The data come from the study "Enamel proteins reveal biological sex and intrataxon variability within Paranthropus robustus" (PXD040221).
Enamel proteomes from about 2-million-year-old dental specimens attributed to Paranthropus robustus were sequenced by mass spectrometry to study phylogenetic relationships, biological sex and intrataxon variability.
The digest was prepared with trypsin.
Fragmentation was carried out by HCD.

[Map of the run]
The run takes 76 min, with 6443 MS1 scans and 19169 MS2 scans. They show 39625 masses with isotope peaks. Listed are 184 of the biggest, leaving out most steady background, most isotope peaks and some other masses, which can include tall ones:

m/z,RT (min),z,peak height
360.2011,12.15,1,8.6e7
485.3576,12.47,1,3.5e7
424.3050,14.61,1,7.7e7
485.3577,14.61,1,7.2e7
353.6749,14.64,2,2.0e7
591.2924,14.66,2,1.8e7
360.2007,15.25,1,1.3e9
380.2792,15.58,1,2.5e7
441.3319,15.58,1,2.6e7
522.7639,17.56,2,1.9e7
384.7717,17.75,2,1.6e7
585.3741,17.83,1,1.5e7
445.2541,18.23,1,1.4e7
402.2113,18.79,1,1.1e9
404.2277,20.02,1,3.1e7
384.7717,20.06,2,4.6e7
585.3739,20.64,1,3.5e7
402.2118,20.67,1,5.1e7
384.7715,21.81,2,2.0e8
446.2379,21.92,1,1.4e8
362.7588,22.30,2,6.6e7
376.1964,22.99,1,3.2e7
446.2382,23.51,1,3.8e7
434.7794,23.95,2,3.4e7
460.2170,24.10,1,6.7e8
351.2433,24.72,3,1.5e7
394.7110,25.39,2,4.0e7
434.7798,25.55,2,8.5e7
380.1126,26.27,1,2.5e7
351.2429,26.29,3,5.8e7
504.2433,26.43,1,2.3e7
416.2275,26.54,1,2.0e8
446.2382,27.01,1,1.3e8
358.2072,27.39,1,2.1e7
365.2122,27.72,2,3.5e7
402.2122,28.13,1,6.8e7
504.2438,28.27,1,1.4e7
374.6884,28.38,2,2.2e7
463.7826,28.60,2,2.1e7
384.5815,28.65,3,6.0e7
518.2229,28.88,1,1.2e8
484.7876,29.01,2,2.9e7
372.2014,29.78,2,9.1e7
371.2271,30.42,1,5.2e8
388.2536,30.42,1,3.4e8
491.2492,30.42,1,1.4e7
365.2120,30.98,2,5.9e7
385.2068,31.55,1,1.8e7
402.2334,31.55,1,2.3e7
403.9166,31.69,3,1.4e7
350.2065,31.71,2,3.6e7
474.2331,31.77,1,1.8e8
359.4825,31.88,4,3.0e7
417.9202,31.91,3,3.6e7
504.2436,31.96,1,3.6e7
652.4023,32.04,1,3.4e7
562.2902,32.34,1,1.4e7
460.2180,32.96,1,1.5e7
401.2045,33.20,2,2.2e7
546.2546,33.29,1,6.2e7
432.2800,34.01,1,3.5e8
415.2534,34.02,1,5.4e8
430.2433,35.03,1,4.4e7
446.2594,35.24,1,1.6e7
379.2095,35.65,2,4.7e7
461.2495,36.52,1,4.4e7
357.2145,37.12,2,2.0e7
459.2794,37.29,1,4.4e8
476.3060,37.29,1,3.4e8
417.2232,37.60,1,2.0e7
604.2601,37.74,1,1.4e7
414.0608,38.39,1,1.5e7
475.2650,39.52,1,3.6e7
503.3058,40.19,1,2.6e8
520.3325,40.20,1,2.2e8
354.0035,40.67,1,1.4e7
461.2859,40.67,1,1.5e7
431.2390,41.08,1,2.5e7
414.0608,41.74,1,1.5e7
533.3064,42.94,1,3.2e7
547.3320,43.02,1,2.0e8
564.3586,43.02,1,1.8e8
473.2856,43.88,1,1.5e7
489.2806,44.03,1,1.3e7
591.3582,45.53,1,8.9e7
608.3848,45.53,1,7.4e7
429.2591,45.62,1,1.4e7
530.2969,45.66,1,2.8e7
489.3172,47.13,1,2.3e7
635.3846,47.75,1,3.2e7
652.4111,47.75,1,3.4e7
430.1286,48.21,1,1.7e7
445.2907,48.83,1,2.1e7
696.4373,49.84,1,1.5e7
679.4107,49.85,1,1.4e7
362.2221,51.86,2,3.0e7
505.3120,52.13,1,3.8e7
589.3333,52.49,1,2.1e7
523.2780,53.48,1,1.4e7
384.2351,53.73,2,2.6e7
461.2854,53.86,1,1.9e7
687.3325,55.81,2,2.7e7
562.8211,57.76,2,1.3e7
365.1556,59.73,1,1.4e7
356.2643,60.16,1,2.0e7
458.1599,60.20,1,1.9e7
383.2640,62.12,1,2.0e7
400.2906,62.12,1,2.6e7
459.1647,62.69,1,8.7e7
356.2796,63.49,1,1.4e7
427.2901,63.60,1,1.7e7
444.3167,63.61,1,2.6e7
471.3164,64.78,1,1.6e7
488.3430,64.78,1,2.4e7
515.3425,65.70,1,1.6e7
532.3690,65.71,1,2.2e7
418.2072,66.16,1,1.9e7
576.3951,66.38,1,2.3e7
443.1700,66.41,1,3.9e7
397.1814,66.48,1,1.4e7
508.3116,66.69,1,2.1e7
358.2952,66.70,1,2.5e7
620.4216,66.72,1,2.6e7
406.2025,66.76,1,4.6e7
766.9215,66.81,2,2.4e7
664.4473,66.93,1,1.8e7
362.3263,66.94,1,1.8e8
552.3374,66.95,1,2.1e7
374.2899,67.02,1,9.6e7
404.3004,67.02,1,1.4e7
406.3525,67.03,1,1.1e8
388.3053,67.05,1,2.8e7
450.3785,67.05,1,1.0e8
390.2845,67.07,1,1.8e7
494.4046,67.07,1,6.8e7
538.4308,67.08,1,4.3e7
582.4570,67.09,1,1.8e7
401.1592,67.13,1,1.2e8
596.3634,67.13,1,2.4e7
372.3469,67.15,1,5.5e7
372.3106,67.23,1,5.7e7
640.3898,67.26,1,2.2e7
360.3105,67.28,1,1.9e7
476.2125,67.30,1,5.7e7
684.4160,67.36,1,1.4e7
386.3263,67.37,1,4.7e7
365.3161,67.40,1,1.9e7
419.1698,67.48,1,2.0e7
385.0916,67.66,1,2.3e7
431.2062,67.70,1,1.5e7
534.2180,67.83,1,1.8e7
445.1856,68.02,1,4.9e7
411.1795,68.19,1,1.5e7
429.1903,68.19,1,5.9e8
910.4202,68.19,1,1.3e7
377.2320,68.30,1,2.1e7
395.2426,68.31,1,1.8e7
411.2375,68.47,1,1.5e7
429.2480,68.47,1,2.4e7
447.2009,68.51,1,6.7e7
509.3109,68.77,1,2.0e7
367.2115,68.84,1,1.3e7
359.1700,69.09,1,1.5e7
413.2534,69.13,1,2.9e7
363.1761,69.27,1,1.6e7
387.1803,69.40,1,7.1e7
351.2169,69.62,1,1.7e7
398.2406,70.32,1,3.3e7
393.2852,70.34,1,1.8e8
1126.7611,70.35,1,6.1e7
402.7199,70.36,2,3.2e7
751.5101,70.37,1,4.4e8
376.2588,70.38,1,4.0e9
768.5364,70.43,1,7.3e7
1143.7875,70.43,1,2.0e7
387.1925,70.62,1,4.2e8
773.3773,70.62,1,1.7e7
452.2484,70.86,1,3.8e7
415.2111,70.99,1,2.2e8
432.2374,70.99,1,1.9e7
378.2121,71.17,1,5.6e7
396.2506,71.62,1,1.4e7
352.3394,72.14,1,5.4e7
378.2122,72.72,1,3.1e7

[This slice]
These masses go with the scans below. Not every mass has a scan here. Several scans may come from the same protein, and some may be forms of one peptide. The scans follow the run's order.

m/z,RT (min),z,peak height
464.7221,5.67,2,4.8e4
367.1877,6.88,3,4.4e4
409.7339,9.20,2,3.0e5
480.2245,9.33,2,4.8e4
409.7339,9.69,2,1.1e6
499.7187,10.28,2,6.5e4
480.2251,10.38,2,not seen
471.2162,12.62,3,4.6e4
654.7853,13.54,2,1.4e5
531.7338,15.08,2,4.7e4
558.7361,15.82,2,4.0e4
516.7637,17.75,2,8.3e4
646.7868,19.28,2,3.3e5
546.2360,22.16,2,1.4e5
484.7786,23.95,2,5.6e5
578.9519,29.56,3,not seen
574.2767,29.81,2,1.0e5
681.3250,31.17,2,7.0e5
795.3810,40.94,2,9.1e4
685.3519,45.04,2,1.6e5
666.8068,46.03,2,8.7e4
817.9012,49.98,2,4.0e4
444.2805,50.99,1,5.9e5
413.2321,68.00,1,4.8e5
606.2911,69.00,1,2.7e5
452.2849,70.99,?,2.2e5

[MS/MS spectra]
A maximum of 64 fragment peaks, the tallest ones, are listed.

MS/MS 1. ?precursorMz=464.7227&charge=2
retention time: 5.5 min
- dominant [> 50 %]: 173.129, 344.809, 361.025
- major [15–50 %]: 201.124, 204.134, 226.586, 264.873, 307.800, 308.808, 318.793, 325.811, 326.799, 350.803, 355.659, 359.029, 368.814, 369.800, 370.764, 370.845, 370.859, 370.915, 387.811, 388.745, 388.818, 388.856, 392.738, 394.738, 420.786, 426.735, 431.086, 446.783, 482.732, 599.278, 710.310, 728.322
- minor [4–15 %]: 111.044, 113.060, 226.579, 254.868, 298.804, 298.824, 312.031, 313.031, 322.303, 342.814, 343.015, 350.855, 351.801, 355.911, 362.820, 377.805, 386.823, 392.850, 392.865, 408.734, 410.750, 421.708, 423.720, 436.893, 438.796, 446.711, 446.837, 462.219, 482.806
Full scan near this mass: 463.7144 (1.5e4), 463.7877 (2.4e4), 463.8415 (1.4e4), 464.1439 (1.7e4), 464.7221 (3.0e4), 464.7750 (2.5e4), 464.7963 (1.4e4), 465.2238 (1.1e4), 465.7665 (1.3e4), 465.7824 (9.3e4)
Proposed sequence: SLEHEEGK (possible)
Protein: Myosin-7 (MYH7, P12883) (or a close relative), if the peptide is right
Annotation:
173.13  a2
728.32  y6
599.28  y5
201.12  b2
204.13  y2
355.66  y6-H2O++
710.31  y6-H2O
462.22  y4

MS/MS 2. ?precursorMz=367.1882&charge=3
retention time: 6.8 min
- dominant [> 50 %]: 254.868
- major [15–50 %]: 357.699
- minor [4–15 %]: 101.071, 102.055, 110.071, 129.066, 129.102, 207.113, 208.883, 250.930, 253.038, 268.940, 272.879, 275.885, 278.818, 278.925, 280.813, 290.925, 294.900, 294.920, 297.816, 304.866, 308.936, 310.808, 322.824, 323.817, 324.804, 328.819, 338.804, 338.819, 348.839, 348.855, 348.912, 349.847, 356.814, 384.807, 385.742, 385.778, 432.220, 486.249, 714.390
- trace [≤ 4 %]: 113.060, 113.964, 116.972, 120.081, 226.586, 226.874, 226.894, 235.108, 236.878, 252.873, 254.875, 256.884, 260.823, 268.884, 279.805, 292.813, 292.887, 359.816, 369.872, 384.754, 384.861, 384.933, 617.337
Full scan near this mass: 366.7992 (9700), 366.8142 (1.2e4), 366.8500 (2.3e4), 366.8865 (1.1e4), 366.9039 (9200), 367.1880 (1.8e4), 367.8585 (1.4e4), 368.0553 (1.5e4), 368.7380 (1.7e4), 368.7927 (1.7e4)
Proposed sequence: GAAGEPGKAGER (probable)
Protein: Collagen alpha-1(I) chain (COL1A1, P02452)
Annotation:
357.70  y7++
101.07  a2
129.07  b2
714.39  y7
486.25  y10++
102.06  immonium E
432.22  y4
617.34  y6

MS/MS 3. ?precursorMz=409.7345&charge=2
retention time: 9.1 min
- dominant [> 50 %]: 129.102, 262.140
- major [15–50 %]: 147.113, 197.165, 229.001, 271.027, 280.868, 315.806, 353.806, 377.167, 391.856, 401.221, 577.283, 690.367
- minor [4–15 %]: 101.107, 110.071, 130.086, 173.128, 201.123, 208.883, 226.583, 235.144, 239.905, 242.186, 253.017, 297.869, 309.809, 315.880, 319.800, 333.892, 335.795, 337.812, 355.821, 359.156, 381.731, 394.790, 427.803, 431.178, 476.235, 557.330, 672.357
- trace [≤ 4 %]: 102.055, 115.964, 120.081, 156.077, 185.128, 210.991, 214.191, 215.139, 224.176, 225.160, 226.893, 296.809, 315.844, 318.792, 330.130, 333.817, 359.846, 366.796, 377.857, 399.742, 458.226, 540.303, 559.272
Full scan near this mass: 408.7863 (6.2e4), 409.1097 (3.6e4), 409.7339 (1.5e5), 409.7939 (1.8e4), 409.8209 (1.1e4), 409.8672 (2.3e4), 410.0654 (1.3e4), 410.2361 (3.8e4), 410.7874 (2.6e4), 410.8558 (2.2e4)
Proposed sequence: KITVDDK (confident)
Protein: Alpha-S2-casein (CSN1S2, P02663, Bos taurus), a common contaminant
Annotation:
129.10  y1-H2O
262.14  y2
577.28  y5
377.17  y3
690.37  y6
147.11  y1
401.22  prec-NH3++
130.09  y1-NH3
476.24  y4
557.33  b5
672.36  b6
101.11  a1
242.19  b2
359.16  y3-H2O
431.18  int TVDD
225.16  b2-NH3
540.30  b5-NH3
330.13  int VDD
214.19  a2
224.18  b2-H2O
458.23  y4-H2O
559.27  y5-H2O

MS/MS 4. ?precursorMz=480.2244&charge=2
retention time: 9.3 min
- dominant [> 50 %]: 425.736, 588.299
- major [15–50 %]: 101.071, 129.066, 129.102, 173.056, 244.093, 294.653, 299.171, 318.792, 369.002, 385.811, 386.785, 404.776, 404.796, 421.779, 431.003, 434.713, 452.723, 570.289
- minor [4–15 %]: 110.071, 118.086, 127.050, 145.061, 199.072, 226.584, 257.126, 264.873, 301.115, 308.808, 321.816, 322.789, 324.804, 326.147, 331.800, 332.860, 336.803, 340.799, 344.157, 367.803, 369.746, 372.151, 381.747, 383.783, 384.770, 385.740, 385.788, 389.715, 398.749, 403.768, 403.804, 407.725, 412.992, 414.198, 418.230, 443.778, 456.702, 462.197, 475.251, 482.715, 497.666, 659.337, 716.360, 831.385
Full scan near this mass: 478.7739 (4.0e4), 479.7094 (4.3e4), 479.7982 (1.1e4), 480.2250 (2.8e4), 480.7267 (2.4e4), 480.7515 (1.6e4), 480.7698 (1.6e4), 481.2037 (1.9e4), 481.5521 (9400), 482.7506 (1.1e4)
Proposed sequence: GADGSPGKDGV (probable)
Protein: Collagen alpha-1(I) chain (COL1A1, P02452)
Annotation:
101.07  a2
129.07  b2
244.09  b3
831.39  y9
659.34  y7
716.36  y8
418.23  y4
301.12  b4
475.25  y5
118.09  y1

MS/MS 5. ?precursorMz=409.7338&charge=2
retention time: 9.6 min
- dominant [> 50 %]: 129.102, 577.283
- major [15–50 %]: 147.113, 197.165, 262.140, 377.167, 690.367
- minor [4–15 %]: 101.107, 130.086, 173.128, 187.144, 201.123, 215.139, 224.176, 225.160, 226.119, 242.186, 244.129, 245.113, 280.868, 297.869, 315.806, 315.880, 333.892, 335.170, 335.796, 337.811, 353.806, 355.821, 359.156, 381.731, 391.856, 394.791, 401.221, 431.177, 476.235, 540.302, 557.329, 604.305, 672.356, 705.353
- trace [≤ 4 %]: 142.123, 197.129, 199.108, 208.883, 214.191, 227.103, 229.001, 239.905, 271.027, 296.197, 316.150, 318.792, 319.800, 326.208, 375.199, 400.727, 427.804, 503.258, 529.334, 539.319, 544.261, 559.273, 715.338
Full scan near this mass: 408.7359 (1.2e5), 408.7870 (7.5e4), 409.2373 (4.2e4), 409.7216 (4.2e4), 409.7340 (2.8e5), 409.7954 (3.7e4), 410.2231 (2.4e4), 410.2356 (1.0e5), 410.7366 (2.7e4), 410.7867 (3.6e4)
The same precursor as scan 3 and at about the same time. Recurring here: scan 3's b5, b6, y1, y2, y3, y4, y5 and y6.
Proposed sequence: KITVDDK (confident)
Protein: Alpha-S2-casein (CSN1S2, P02663, Bos taurus), a common contaminant
Annotation:
129.10  y1-H2O
577.28  y5
262.14  y2
690.37  y6
147.11  y1
377.17  y3
476.24  y4
401.22  prec-NH3++
130.09  y1-NH3
557.33  b5
201.12  int TV
101.11  a1
242.19  b2
215.14  int IT
187.14  int IT-CO
173.13  int TV-CO
244.13  y2-H2O
672.36  b6
540.30  b5-NH3
245.11  y2-NH3
431.18  int TVDD
359.16  y3-H2O
225.16  b2-NH3
224.18  b2-H2O
214.19  a2
316.15  int TVD
197.13  int IT-H2O
559.27  y5-H2O
326.21  b3-NH3
400.73  prec-H2O++
529.33  a5
539.32  b5-H2O

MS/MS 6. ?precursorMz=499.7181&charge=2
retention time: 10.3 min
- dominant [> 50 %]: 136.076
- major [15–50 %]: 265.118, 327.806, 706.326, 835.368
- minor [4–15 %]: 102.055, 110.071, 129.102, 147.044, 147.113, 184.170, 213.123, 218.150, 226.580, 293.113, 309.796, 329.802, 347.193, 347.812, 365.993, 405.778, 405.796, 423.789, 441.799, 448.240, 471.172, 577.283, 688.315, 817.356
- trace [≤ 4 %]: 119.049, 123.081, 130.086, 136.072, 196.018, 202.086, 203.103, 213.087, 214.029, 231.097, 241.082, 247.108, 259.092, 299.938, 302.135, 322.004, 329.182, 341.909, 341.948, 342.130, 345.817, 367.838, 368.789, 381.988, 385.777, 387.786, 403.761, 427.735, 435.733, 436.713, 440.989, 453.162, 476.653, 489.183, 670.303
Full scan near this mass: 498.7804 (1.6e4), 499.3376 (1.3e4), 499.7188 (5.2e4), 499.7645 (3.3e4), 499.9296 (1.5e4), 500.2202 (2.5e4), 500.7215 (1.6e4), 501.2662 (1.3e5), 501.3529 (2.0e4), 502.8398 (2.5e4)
Proposed sequence: YEEETEAK (confident)
Protein: Myosin-7 (MYH7, P12883) (or a close relative)
Annotation:
136.08  immonium Y
265.12  a2
706.33  y6
835.37  y7
218.15  y2
293.11  b2
129.10  y1-H2O
448.24  y4
817.36  y7-H2O
577.28  y5
688.32  y6-H2O
147.11  y1
102.06  immonium E
347.19  y3
213.09  int ET-H2O
241.08  int EE-H2O
231.10  int ET
259.09  int EE
489.18  int EEET
130.09  y1-NH3
302.14  int TEA
329.18  y3-H2O
203.10  int ET-CO

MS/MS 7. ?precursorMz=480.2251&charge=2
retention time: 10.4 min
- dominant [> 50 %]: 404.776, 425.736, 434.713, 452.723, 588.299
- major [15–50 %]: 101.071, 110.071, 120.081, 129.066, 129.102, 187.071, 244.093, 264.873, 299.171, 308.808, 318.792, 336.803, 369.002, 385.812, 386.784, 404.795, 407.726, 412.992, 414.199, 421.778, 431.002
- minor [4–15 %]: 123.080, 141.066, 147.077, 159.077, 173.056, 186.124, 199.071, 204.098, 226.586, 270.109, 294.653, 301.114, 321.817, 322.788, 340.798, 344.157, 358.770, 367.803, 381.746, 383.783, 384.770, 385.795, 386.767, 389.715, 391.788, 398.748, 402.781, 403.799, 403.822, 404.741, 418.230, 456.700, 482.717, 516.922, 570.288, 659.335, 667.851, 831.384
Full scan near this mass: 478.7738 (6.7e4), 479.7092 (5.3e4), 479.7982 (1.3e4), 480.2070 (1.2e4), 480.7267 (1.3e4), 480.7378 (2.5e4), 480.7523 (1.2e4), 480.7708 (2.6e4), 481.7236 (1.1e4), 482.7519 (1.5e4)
Proposed sequence: GADGSPGKDGV (possible)
Protein: Collagen alpha-1(I) chain (COL1A1, P02452), if the peptide is right
Annotation:
129.07  b2
101.07  a2
244.09  b3
301.11  b4
418.23  y4
831.38  y9
659.34  y7

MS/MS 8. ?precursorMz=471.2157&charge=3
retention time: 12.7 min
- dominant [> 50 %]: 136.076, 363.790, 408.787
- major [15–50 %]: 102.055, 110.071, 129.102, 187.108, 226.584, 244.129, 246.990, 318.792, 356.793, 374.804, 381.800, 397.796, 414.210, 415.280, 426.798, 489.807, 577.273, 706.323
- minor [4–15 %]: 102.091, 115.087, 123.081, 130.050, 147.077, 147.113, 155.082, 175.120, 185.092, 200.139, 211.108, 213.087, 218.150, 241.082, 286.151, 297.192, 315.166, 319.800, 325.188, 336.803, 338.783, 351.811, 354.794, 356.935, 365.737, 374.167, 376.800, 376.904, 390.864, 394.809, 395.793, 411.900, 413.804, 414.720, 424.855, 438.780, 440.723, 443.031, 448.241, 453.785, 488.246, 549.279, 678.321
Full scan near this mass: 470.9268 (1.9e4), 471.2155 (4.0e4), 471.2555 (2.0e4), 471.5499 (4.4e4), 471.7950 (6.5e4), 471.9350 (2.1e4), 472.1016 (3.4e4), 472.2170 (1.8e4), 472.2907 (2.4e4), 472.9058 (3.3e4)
Relative to scan 6, this peptide measures about 413.20 Da heavier. Recurring here: that scan's y1, y2 and y4.
Proposed sequence: REQYEEETEAK (probable)
Protein: Myosin-7 (MYH7, P12883) (or a close relative)
Annotation:
136.08  immonium Y
414.21  b3
102.06  immonium E
706.32  prec++
577.27  b4
129.10  y1-H2O
549.28  a4
218.15  y2
448.24  y4
286.15  b2
147.11  y1
200.14  y2-H2O

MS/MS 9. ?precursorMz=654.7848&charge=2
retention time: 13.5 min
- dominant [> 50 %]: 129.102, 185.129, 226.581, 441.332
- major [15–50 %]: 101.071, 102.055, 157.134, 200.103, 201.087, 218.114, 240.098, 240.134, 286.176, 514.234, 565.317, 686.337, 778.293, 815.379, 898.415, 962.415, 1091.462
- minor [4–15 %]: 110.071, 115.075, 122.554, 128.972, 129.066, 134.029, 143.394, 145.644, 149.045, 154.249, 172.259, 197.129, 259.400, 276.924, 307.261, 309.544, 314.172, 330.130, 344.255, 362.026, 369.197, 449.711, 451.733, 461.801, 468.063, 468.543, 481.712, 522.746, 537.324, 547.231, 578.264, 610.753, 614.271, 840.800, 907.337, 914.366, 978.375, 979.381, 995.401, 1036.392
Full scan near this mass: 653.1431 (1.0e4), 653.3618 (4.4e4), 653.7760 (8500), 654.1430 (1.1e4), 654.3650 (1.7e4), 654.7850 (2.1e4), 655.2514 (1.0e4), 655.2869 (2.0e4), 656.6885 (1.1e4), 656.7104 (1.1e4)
Proposed sequence: LAEKDEEM(ox)EQA (confident)
Protein: Myosin-7 (MYH7, P12883) (or a close relative)
Annotation:
185.13  b2
157.13  a2
101.07  immonium Q
815.38  b7
201.09  y2-NH3
1091.46  b9
102.06  immonium E
218.11  y2
962.42  b8
286.18  a3
200.10  y2-H2O
898.42  b8-CH4SO
686.34  b6
481.71  b8++
979.38  y8-NH3 iso1
330.13  y3-NH3
978.38  y8-NH3
995.40  y8
314.17  b3

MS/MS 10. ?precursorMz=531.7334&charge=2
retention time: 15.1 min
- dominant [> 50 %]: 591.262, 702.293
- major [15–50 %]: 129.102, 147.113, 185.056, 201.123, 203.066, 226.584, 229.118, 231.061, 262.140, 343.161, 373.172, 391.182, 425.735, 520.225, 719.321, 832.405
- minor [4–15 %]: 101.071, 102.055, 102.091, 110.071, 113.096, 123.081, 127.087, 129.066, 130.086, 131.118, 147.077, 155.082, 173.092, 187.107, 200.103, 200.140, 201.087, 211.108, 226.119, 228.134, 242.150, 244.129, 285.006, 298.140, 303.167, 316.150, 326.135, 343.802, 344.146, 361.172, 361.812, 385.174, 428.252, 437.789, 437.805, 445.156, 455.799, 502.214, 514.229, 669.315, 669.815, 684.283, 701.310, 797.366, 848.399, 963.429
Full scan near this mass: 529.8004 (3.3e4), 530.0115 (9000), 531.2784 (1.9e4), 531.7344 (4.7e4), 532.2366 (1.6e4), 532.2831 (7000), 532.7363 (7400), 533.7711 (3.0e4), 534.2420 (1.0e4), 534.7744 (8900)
Proposed sequence: DDLQAEEDK (confident)
Protein: Myosin-7 (MYH7, P12883) (or a close relative)
Annotation:
591.26  y5
702.29  y6-NH3
231.06  b2
832.41  y7
719.32  y6
262.14  y2
147.11  y1
129.10  y1-H2O
203.07  a2
391.18  y3
201.12  int DL-CO
520.23  y4
229.12  int DL
373.17  y3-H2O
242.15  int LQ
101.07  immonium Q
244.13  y2-H2O
344.15  b3
701.31  y6-H2O
201.09  int AE
102.06  immonium E
130.09  y1-NH3
316.15  a3
502.21  y4-H2O
173.09  int AE-CO
445.16  int AEED
200.10  int QA
326.14  b3-H2O

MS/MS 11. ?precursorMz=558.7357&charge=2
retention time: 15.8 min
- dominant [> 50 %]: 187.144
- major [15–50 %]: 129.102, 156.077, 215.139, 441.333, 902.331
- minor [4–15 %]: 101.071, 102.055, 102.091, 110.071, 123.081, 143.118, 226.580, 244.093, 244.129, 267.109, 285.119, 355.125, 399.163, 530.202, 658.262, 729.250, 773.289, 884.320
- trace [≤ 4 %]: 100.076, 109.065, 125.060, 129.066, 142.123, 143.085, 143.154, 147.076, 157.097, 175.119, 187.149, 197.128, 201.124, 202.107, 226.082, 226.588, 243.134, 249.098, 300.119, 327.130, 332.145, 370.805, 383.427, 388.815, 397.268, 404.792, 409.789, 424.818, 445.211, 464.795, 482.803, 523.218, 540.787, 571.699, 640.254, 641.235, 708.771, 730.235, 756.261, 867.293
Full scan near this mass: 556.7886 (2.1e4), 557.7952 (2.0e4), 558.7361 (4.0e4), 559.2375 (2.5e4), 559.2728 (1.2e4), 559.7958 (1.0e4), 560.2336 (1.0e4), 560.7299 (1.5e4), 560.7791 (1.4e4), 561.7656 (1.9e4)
Proposed sequence: TLEDQMNEH (confident)
Protein: Myosin-7 (MYH7, P12883)
Annotation:
187.14  a2
215.14  b2
156.08  y1
902.33  y7
773.29  y6
884.32  y7-H2O
101.07  immonium Q
399.16  y3
530.20  y4
244.09  int DQ
110.07  immonium H
102.06  immonium E
658.26  y5
267.11  y2-H2O
285.12  y2
756.26  y6-NH3
641.24  y5-NH3
243.13  int LE
197.13  b2-H2O
640.25  y5-H2O

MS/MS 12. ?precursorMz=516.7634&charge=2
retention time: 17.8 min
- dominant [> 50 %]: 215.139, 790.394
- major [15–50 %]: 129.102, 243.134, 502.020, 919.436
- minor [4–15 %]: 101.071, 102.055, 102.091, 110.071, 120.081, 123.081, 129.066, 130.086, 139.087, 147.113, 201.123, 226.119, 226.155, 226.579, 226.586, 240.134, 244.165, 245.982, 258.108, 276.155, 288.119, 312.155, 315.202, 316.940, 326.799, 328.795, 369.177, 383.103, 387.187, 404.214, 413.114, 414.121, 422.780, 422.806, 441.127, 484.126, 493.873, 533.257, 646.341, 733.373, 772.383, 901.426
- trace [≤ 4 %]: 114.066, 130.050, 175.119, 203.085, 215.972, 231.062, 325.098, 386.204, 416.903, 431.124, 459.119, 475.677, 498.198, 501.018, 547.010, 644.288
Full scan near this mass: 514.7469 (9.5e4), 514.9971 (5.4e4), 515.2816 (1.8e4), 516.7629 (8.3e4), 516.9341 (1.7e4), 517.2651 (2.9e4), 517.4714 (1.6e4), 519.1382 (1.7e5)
Proposed sequence: LEGSLEQEK (confident)
Protein: Myosin-7 (MYH7, P12883) (or a close relative)
Annotation:
790.39  y7
215.14  a2
129.10  y1-H2O
919.44  y8
243.13  b2
901.43  y8-H2O
733.37  y6
533.26  y4
102.06  immonium E
147.11  y1
387.19  b4
646.34  y5
101.07  immonium Q
404.21  y3
276.16  y2
258.11  int EQ
369.18  b4-H2O
201.12  int SL
772.38  y7-H2O
130.09  y1-NH3
386.20  y3-H2O

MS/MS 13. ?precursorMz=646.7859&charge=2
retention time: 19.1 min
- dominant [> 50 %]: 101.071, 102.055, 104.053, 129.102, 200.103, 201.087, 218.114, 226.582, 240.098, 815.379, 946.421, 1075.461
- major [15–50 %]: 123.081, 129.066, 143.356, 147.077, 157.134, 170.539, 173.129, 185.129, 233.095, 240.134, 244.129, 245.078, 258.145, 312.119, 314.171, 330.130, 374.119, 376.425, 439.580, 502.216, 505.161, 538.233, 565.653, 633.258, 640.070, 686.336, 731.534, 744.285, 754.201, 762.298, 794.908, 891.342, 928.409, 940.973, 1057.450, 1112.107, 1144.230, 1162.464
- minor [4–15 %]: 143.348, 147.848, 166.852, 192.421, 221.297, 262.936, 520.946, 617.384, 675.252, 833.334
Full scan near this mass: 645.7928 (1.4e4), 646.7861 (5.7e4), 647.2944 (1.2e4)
Compared with scan 9, the neutral mass is about 16.00 Da lighter. Recurring here: scan 9's b2, b3, b6, b7 and y2. Shifted by that mass: that scan's b8 to 946.42, b9 to 1075.46.
Proposed sequence: LAEKDEEMEQA (confident)
Protein: Myosin-7 (MYH7, P12883) (or a close relative)
Annotation:
201.09  y2-NH3
200.10  y2-H2O
815.38  b7
101.07  immonium Q
104.05  immonium M
102.06  immonium E
218.11  y2
946.42  b8
1075.46  b9
185.13  b2
157.13  a2
686.34  b6
505.16  int DEEM
1057.45  b9-H2O
502.22  int EKDE
928.41  b8-H2O
374.12  int DEE
314.17  b3
1162.46  y10-NH3
330.13  y3-NH3
538.23  b9++

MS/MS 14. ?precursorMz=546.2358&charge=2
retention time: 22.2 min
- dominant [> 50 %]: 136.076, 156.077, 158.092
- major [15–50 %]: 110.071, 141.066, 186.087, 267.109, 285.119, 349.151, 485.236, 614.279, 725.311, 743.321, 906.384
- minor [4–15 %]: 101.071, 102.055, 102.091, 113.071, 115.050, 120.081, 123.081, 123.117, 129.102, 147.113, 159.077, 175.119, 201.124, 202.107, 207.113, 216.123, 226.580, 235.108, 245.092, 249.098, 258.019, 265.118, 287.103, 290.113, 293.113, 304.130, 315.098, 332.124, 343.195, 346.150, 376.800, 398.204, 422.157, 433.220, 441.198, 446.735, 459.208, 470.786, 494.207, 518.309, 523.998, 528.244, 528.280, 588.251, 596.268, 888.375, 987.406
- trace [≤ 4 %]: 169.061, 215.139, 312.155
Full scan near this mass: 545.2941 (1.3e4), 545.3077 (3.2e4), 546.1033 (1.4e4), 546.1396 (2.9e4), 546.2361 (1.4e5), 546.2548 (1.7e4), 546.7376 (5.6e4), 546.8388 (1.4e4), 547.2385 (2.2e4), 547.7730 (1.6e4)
Proposed sequence: NAYEESLEH (confident)
Protein: Myosin-7 (MYH7, P12883) (or a close relative)
Annotation:
158.09  a2
156.08  y1
136.08  immonium Y
186.09  b2
906.38  y7
743.32  y6
110.07  immonium H
614.28  y5
285.12  y2
349.15  b3
485.24  y4
725.31  y6-H2O
267.11  y2-H2O
596.27  y5-H2O
207.11  int AY-CO
293.11  int YE
265.12  int YE-CO
102.06  immonium E
201.12  int SL
332.12  b3-NH3
398.20  y3
235.11  int AY
422.16  int YEE
888.38  y7-H2O
459.21  int EESL
169.06  b2-NH3

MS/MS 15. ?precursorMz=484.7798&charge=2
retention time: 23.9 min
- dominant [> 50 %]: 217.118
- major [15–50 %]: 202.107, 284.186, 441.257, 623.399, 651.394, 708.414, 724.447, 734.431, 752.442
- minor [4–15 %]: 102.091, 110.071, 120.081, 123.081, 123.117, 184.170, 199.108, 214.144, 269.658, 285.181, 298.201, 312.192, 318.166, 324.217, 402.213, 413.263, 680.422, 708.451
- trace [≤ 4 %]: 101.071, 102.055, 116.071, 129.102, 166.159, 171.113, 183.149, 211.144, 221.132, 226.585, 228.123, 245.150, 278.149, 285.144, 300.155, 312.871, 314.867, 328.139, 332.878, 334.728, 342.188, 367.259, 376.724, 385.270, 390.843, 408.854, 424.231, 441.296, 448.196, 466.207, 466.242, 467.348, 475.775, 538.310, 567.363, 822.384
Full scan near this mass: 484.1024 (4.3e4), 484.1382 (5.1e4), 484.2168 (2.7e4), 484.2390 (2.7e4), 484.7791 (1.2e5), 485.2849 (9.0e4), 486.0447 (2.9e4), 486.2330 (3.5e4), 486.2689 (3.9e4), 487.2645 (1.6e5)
Proposed sequence: RNAVPITPT (confident)
Protein: Alpha-S2-casein (CSN1S2, P02663, Bos taurus), a common contaminant
Annotation:
217.12  y2
752.44  b7
724.45  a7
441.26  b4
734.43  b7-H2O
651.39  b6
623.40  a6
199.11  y2-H2O
413.26  a4
318.17  y3
312.19  int PIT
269.66  b5++
171.11  int AV
342.19  b3
183.15  int PI-CO
102.06  y1-H2O
424.23  b4-NH3
211.14  int PI
475.78  prec-H2O++
221.13  b4++
300.16  y3-H2O
538.31  b5
376.72  b7++

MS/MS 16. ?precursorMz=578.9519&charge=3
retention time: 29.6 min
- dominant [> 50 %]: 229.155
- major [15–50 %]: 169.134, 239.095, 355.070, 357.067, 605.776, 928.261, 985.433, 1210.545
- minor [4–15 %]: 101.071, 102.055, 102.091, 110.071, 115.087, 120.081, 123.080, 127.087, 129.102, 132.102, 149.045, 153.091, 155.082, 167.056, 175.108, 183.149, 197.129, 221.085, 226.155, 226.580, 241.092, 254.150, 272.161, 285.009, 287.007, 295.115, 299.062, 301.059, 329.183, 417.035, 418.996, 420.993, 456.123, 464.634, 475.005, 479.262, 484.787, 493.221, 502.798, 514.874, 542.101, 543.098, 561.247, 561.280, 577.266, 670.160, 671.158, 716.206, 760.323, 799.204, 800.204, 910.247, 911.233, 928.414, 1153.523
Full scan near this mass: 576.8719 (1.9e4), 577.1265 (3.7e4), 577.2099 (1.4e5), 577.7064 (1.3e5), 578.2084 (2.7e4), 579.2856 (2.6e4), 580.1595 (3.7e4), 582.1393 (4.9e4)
Proposed sequence: SGDRGETGPAGPAGPVGPVG (probable)
Protein: Collagen alpha-1(I) chain (COL1A1, P02452)
Annotation:
605.78  b14++
1210.55  b14
985.43  b11
760.32  b8
272.16  y3
254.15  y3-H2O
928.41  b10
102.06  immonium E
577.27  b13++
329.18  y4
1153.52  b13
493.22  b11++
175.11  y2

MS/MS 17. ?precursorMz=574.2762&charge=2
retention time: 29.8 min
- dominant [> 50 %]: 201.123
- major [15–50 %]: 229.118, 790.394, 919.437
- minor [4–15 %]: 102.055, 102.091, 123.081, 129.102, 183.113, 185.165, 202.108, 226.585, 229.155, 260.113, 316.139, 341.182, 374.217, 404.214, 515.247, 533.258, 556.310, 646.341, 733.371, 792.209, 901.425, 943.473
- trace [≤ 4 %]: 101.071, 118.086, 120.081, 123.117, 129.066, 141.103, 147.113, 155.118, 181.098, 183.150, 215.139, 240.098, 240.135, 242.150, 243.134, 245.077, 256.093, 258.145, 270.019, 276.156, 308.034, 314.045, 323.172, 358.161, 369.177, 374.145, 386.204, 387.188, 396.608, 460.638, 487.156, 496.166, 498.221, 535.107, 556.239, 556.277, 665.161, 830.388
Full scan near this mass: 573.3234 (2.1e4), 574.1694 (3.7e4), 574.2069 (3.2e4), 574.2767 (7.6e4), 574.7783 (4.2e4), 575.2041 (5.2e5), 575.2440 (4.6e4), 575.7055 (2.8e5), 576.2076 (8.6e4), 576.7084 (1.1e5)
Against scan 12, this peptide measures about 115.03 Da heavier. Recurring here: scan 12's y1, y2, y3, y4, y5, y6, y7 and y8. Shifted by that mass: scan 12's b2 to 358.16 (b3 here).
Proposed sequence: DLEGSLEQEK (confident)
Protein: Myosin-7 (MYH7, P12883) (or a close relative)
Annotation:
201.12  a2
790.39  y7
919.44  y8
229.12  b2
533.26  y4
901.43  y8-H2O
404.21  y3
102.06  immonium E
733.37  y6
515.25  y4-H2O
646.34  y5
129.10  y1-H2O
276.16  y2
147.11  y1
258.15  y2-H2O
386.20  y3-H2O
387.19  y3-NH3
101.07  immonium Q
215.14  int LE-CO
358.16  b3
243.13  int LE

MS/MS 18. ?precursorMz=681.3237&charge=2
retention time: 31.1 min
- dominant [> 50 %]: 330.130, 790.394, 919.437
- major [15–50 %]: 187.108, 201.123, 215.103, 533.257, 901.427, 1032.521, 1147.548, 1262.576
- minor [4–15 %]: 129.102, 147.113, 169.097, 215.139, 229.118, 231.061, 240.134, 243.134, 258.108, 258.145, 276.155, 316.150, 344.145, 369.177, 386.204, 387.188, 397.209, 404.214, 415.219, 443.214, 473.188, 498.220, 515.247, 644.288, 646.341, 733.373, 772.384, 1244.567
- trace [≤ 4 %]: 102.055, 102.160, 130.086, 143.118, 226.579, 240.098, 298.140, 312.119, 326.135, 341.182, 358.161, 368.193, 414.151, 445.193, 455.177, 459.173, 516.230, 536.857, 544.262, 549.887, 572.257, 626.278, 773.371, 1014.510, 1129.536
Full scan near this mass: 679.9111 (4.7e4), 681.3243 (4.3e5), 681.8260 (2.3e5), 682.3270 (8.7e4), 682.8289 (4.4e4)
Relative to scan 17, this peptide measures about 214.10 Da heavier. Recurring here: that scan's y1, y2, y3, y4, y5, y6, y7 and y8. Shifted by that mass: scan 17's b2 to 443.21 (b4 here), b3 to 572.26 (b5 here).
Proposed sequence: VDDLEGSLEQEK (confident)
Protein: Myosin-7 (MYH7, P12883) (or a close relative)
Annotation:
790.39  y7
330.13  b3
919.44  y8
1262.58  y11
215.10  b2
1147.55  y10
1032.52  y9
901.43  y8-H2O
533.26  y4
201.12  int SL
187.11  a2
733.37  y6
415.22  a4
387.19  y3-NH3
404.21  y3
344.15  int DDL
646.34  y5
243.13  int LE
231.06  int DD
229.12  int DL
258.15  y2-H2O
386.20  y3-H2O
473.19  int DDLE
515.25  y4-H2O
147.11  y1
276.16  y2
443.21  b4
129.10  y1-H2O
772.38  y7-H2O
1244.57  y11-H2O
258.11  int EQ
215.14  int LE-CO
240.10  int EQ-H2O
572.26  b5
130.09  y1-NH3
358.16  int DLE
102.06  immonium E
1129.54  y10-H2O
516.23  y4-NH3
312.12  b3-H2O
1014.51  y9-H2O
773.37  y7-NH3
544.26  a5

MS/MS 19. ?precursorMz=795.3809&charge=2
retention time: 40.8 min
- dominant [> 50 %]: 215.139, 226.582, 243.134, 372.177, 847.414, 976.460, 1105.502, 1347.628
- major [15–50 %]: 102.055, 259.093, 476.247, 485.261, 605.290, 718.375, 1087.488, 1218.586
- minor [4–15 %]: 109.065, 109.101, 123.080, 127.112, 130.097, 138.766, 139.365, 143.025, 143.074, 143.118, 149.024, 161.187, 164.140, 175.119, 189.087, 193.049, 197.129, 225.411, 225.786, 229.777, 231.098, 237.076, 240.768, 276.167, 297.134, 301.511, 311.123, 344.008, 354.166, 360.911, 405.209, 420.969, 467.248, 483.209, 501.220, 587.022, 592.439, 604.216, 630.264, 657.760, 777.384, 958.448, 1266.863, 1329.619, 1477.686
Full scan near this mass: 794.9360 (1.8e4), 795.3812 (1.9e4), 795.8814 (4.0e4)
Proposed sequence: IEELEEELEAERT (confident)
Protein: Myosin-7 (MYH7, P12883) (or a close relative)
Annotation:
243.13  b2
1105.50  y9
976.46  y8
372.18  b3
215.14  a2
1347.63  y11
847.41  y7
1218.59  y10
605.29  y5
718.38  y6
476.25  y4
259.09  int EE
1087.49  y9-H2O
102.06  y1-H2O
485.26  b4
276.17  y2
501.22  int EELE
1329.62  y11-H2O
405.21  y3
354.17  b3-H2O
958.45  y8-H2O
467.25  b4-H2O
231.10  int EE-CO

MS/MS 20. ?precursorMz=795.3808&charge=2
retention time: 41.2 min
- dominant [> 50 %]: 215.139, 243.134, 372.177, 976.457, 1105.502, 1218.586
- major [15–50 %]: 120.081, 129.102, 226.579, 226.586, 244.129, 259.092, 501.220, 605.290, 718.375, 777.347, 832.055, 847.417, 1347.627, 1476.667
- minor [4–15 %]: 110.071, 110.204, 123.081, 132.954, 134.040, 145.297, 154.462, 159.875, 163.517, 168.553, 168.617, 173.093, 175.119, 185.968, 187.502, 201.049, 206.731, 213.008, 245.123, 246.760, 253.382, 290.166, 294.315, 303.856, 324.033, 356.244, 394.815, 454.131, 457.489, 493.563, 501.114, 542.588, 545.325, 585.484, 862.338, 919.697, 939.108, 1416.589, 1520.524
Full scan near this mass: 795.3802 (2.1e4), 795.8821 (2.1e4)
Same precursor as scan 19 and at about the same time. The peaks in common include scan 19's b3, y5, y6, y7, y8, y9, y10 and y11.
Proposed sequence: IEELEEELEAERT (confident)
Protein: Myosin-7 (MYH7, P12883) (or a close relative)
Annotation:
243.13  b2
1105.50  y9
976.46  y8
215.14  a2
1218.59  y10
372.18  b3
1347.63  y11
605.29  y5
847.42  y7
718.38  y6
501.22  int EELE
259.09  int EE
1476.67  y12

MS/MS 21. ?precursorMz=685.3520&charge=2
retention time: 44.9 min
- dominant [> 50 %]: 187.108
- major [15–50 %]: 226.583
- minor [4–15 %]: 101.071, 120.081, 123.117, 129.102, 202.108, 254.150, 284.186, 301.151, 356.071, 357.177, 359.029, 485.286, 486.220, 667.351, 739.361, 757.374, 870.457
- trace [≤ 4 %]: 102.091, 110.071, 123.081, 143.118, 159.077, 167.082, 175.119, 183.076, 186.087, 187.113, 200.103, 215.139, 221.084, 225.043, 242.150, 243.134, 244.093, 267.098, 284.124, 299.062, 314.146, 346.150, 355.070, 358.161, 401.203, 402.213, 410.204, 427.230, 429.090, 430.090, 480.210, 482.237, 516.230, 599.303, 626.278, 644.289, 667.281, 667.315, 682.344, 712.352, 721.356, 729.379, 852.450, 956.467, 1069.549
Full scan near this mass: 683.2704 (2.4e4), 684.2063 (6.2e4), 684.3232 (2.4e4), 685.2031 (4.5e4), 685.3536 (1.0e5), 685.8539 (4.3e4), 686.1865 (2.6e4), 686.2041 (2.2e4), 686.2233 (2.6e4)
Proposed sequence: GTLEDQIIQANPA (confident)
Protein: Myosin-7 (MYH7, P12883) (or a close relative)
Annotation:
187.11  y2
254.15  b3-H2O
757.37  b7
739.36  b7-H2O
101.07  immonium Q
301.15  y3
357.18  int DQI
486.22  int LEDQ
870.46  b8
314.15  int QAN
644.29  b6
243.13  int LE
200.10  int QA
242.15  int QI
215.14  int TL
516.23  b5
284.12  y3-NH3
626.28  b6-H2O
159.08  b2
427.23  int IQAN
729.38  a7
852.45  b8-H2O
358.16  int LED
244.09  int DQ
401.20  b4
1069.55  b10
186.09  int AN

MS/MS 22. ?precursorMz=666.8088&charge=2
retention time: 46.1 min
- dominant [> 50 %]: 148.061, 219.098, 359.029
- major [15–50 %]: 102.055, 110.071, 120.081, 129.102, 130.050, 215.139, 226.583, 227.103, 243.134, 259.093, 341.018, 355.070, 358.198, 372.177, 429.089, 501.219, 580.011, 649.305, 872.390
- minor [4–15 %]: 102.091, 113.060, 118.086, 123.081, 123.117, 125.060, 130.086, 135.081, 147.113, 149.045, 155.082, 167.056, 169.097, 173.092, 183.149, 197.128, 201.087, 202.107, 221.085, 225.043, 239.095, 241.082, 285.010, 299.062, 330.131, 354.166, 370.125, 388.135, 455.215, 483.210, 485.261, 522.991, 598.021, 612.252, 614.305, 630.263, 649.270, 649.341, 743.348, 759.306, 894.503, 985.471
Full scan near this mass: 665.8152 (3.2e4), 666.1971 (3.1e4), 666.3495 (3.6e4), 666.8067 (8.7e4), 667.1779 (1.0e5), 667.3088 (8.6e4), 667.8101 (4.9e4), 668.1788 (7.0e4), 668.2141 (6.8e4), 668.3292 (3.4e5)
Against scan 19, this peptide measures about 257.14 Da lighter. Recurring here: that scan's b2, b3 and b4. Moved by the same mass: that scan's y3 to 148.06 (y1 here), y4 to 219.10 (y2 here).
Proposed sequence: IEELEEELEAE (likely); IEELEEEIEAE (unlikely)
I/L variants: identical fragment masses.
Protein: Myosin-7 (MYH7, P12883) (or a close relative)
Annotation (best match):
148.06  y1
219.10  y2
102.06  immonium E
372.18  b3
243.13  b2
872.39  b7
130.05  y1-H2O
501.22  int EELE
215.14  a2
743.35  b6
354.17  b3-H2O
614.31  b5
485.26  b4
201.09  y2-H2O
388.14  int EEE
330.13  y3-H2O
370.13  int EEE-H2O
985.47  b8

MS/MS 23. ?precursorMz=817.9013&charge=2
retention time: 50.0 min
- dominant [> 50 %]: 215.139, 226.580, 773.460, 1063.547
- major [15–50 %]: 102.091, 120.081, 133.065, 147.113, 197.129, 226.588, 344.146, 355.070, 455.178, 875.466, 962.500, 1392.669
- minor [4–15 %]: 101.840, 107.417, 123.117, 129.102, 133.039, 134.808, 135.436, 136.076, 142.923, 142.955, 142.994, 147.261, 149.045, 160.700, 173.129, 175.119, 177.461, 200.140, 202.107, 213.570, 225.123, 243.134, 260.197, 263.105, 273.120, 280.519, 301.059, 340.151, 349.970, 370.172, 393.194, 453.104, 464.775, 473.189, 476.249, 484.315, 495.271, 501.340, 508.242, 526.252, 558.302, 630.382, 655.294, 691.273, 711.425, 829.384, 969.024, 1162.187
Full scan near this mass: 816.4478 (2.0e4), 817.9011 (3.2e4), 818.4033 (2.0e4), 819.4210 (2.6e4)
Proposed sequence: ELDDVTSNMEQIIK (confident)
Protein: Myosin-7 (MYH7, P12883) (or a close relative)
Annotation:
1063.55  y9
215.14  a2
962.50  y8
455.18  b4-H2O
147.11  y1
1392.67  y12
875.47  y7
344.15  int LDD
243.13  b2
225.12  b2-H2O
630.38  y5
340.15  b3-H2O
501.34  y4
260.20  y2
129.10  y1-H2O
655.29  b6-H2O
484.32  y4-NH3
473.19  b4

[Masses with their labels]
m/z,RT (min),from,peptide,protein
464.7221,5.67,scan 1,SLEHEEGK (uncertain),"MYH7 (or a close relative), if the peptide is right"
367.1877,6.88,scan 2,GAAGEPGKAGER,COL1A1
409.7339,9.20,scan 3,KITVDDK,"CSN1S2 of Bos taurus, a contaminant"
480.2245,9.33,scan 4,GADGSPGKDGV,COL1A1
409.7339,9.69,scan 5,KITVDDK,"CSN1S2 of Bos taurus, a contaminant"
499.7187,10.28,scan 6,YEEETEAK,MYH7 (or a close relative)
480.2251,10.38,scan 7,GADGSPGKDGV (only a guess),"COL1A1, if the peptide is right"
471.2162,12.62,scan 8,REQYEEETEAK,MYH7 (or a close relative)
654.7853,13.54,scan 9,LAEKDEEM(ox)EQA,MYH7 (or a close relative)
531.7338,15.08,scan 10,DDLQAEEDK,MYH7 (or a close relative)
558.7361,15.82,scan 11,TLEDQMNEH,MYH7
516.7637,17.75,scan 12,LEGSLEQEK,MYH7 (or a close relative)
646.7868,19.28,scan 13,LAEKDEEMEQA,MYH7 (or a close relative)
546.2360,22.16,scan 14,NAYEESLEH,MYH7 (or a close relative)
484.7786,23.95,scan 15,RNAVPITPT,"CSN1S2 of Bos taurus, a contaminant"
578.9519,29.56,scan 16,SGDRGETGPAGPAGPVGPVG,COL1A1
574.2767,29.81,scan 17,DLEGSLEQEK,MYH7 (or a close relative)
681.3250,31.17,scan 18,VDDLEGSLEQEK,MYH7 (or a close relative)
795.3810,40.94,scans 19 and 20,IEELEEELEAERT,MYH7 (or a close relative)
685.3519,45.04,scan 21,GTLEDQIIQANPA,MYH7 (or a close relative)
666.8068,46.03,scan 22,IEELEEELEAE (I or L uncertain),MYH7 (or a close relative)
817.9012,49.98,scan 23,ELDDVTSNMEQIIK,MYH7 (or a close relative)
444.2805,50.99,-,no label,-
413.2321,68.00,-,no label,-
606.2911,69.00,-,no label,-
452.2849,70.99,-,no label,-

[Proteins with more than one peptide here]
- Scans 2, 4 and 16: 3 peptides of Collagen alpha-1(I) chain (COL1A1, P02452). These scans cover residues 587-598, 752-762 and 1063-1082 of its 1464 residues. Scan 7 may belong here too.
- Scans 3, 5 and 15: 2 peptides of Alpha-S2-casein (CSN1S2, P02663, Bos taurus), a common contaminant. These scans cover residues 85-91 and 129-137 of its 222 residues.
- Scans 6, 8, 9, 10, 11, 12, 13, 14, 17, 18, 19, 20, 21, 22 and 23: 13 peptides of Myosin-7 (MYH7, P12883). These scans cover residues 214-226, 1008-1016, 1031-1042, 1115-1127, 1227-1240, 1251-1259, 1344-1354, 1486-1494 and 1576-1586 of its 1935 residues. 12 of the peptides could also come from a close relative. Scan 1 may belong here too.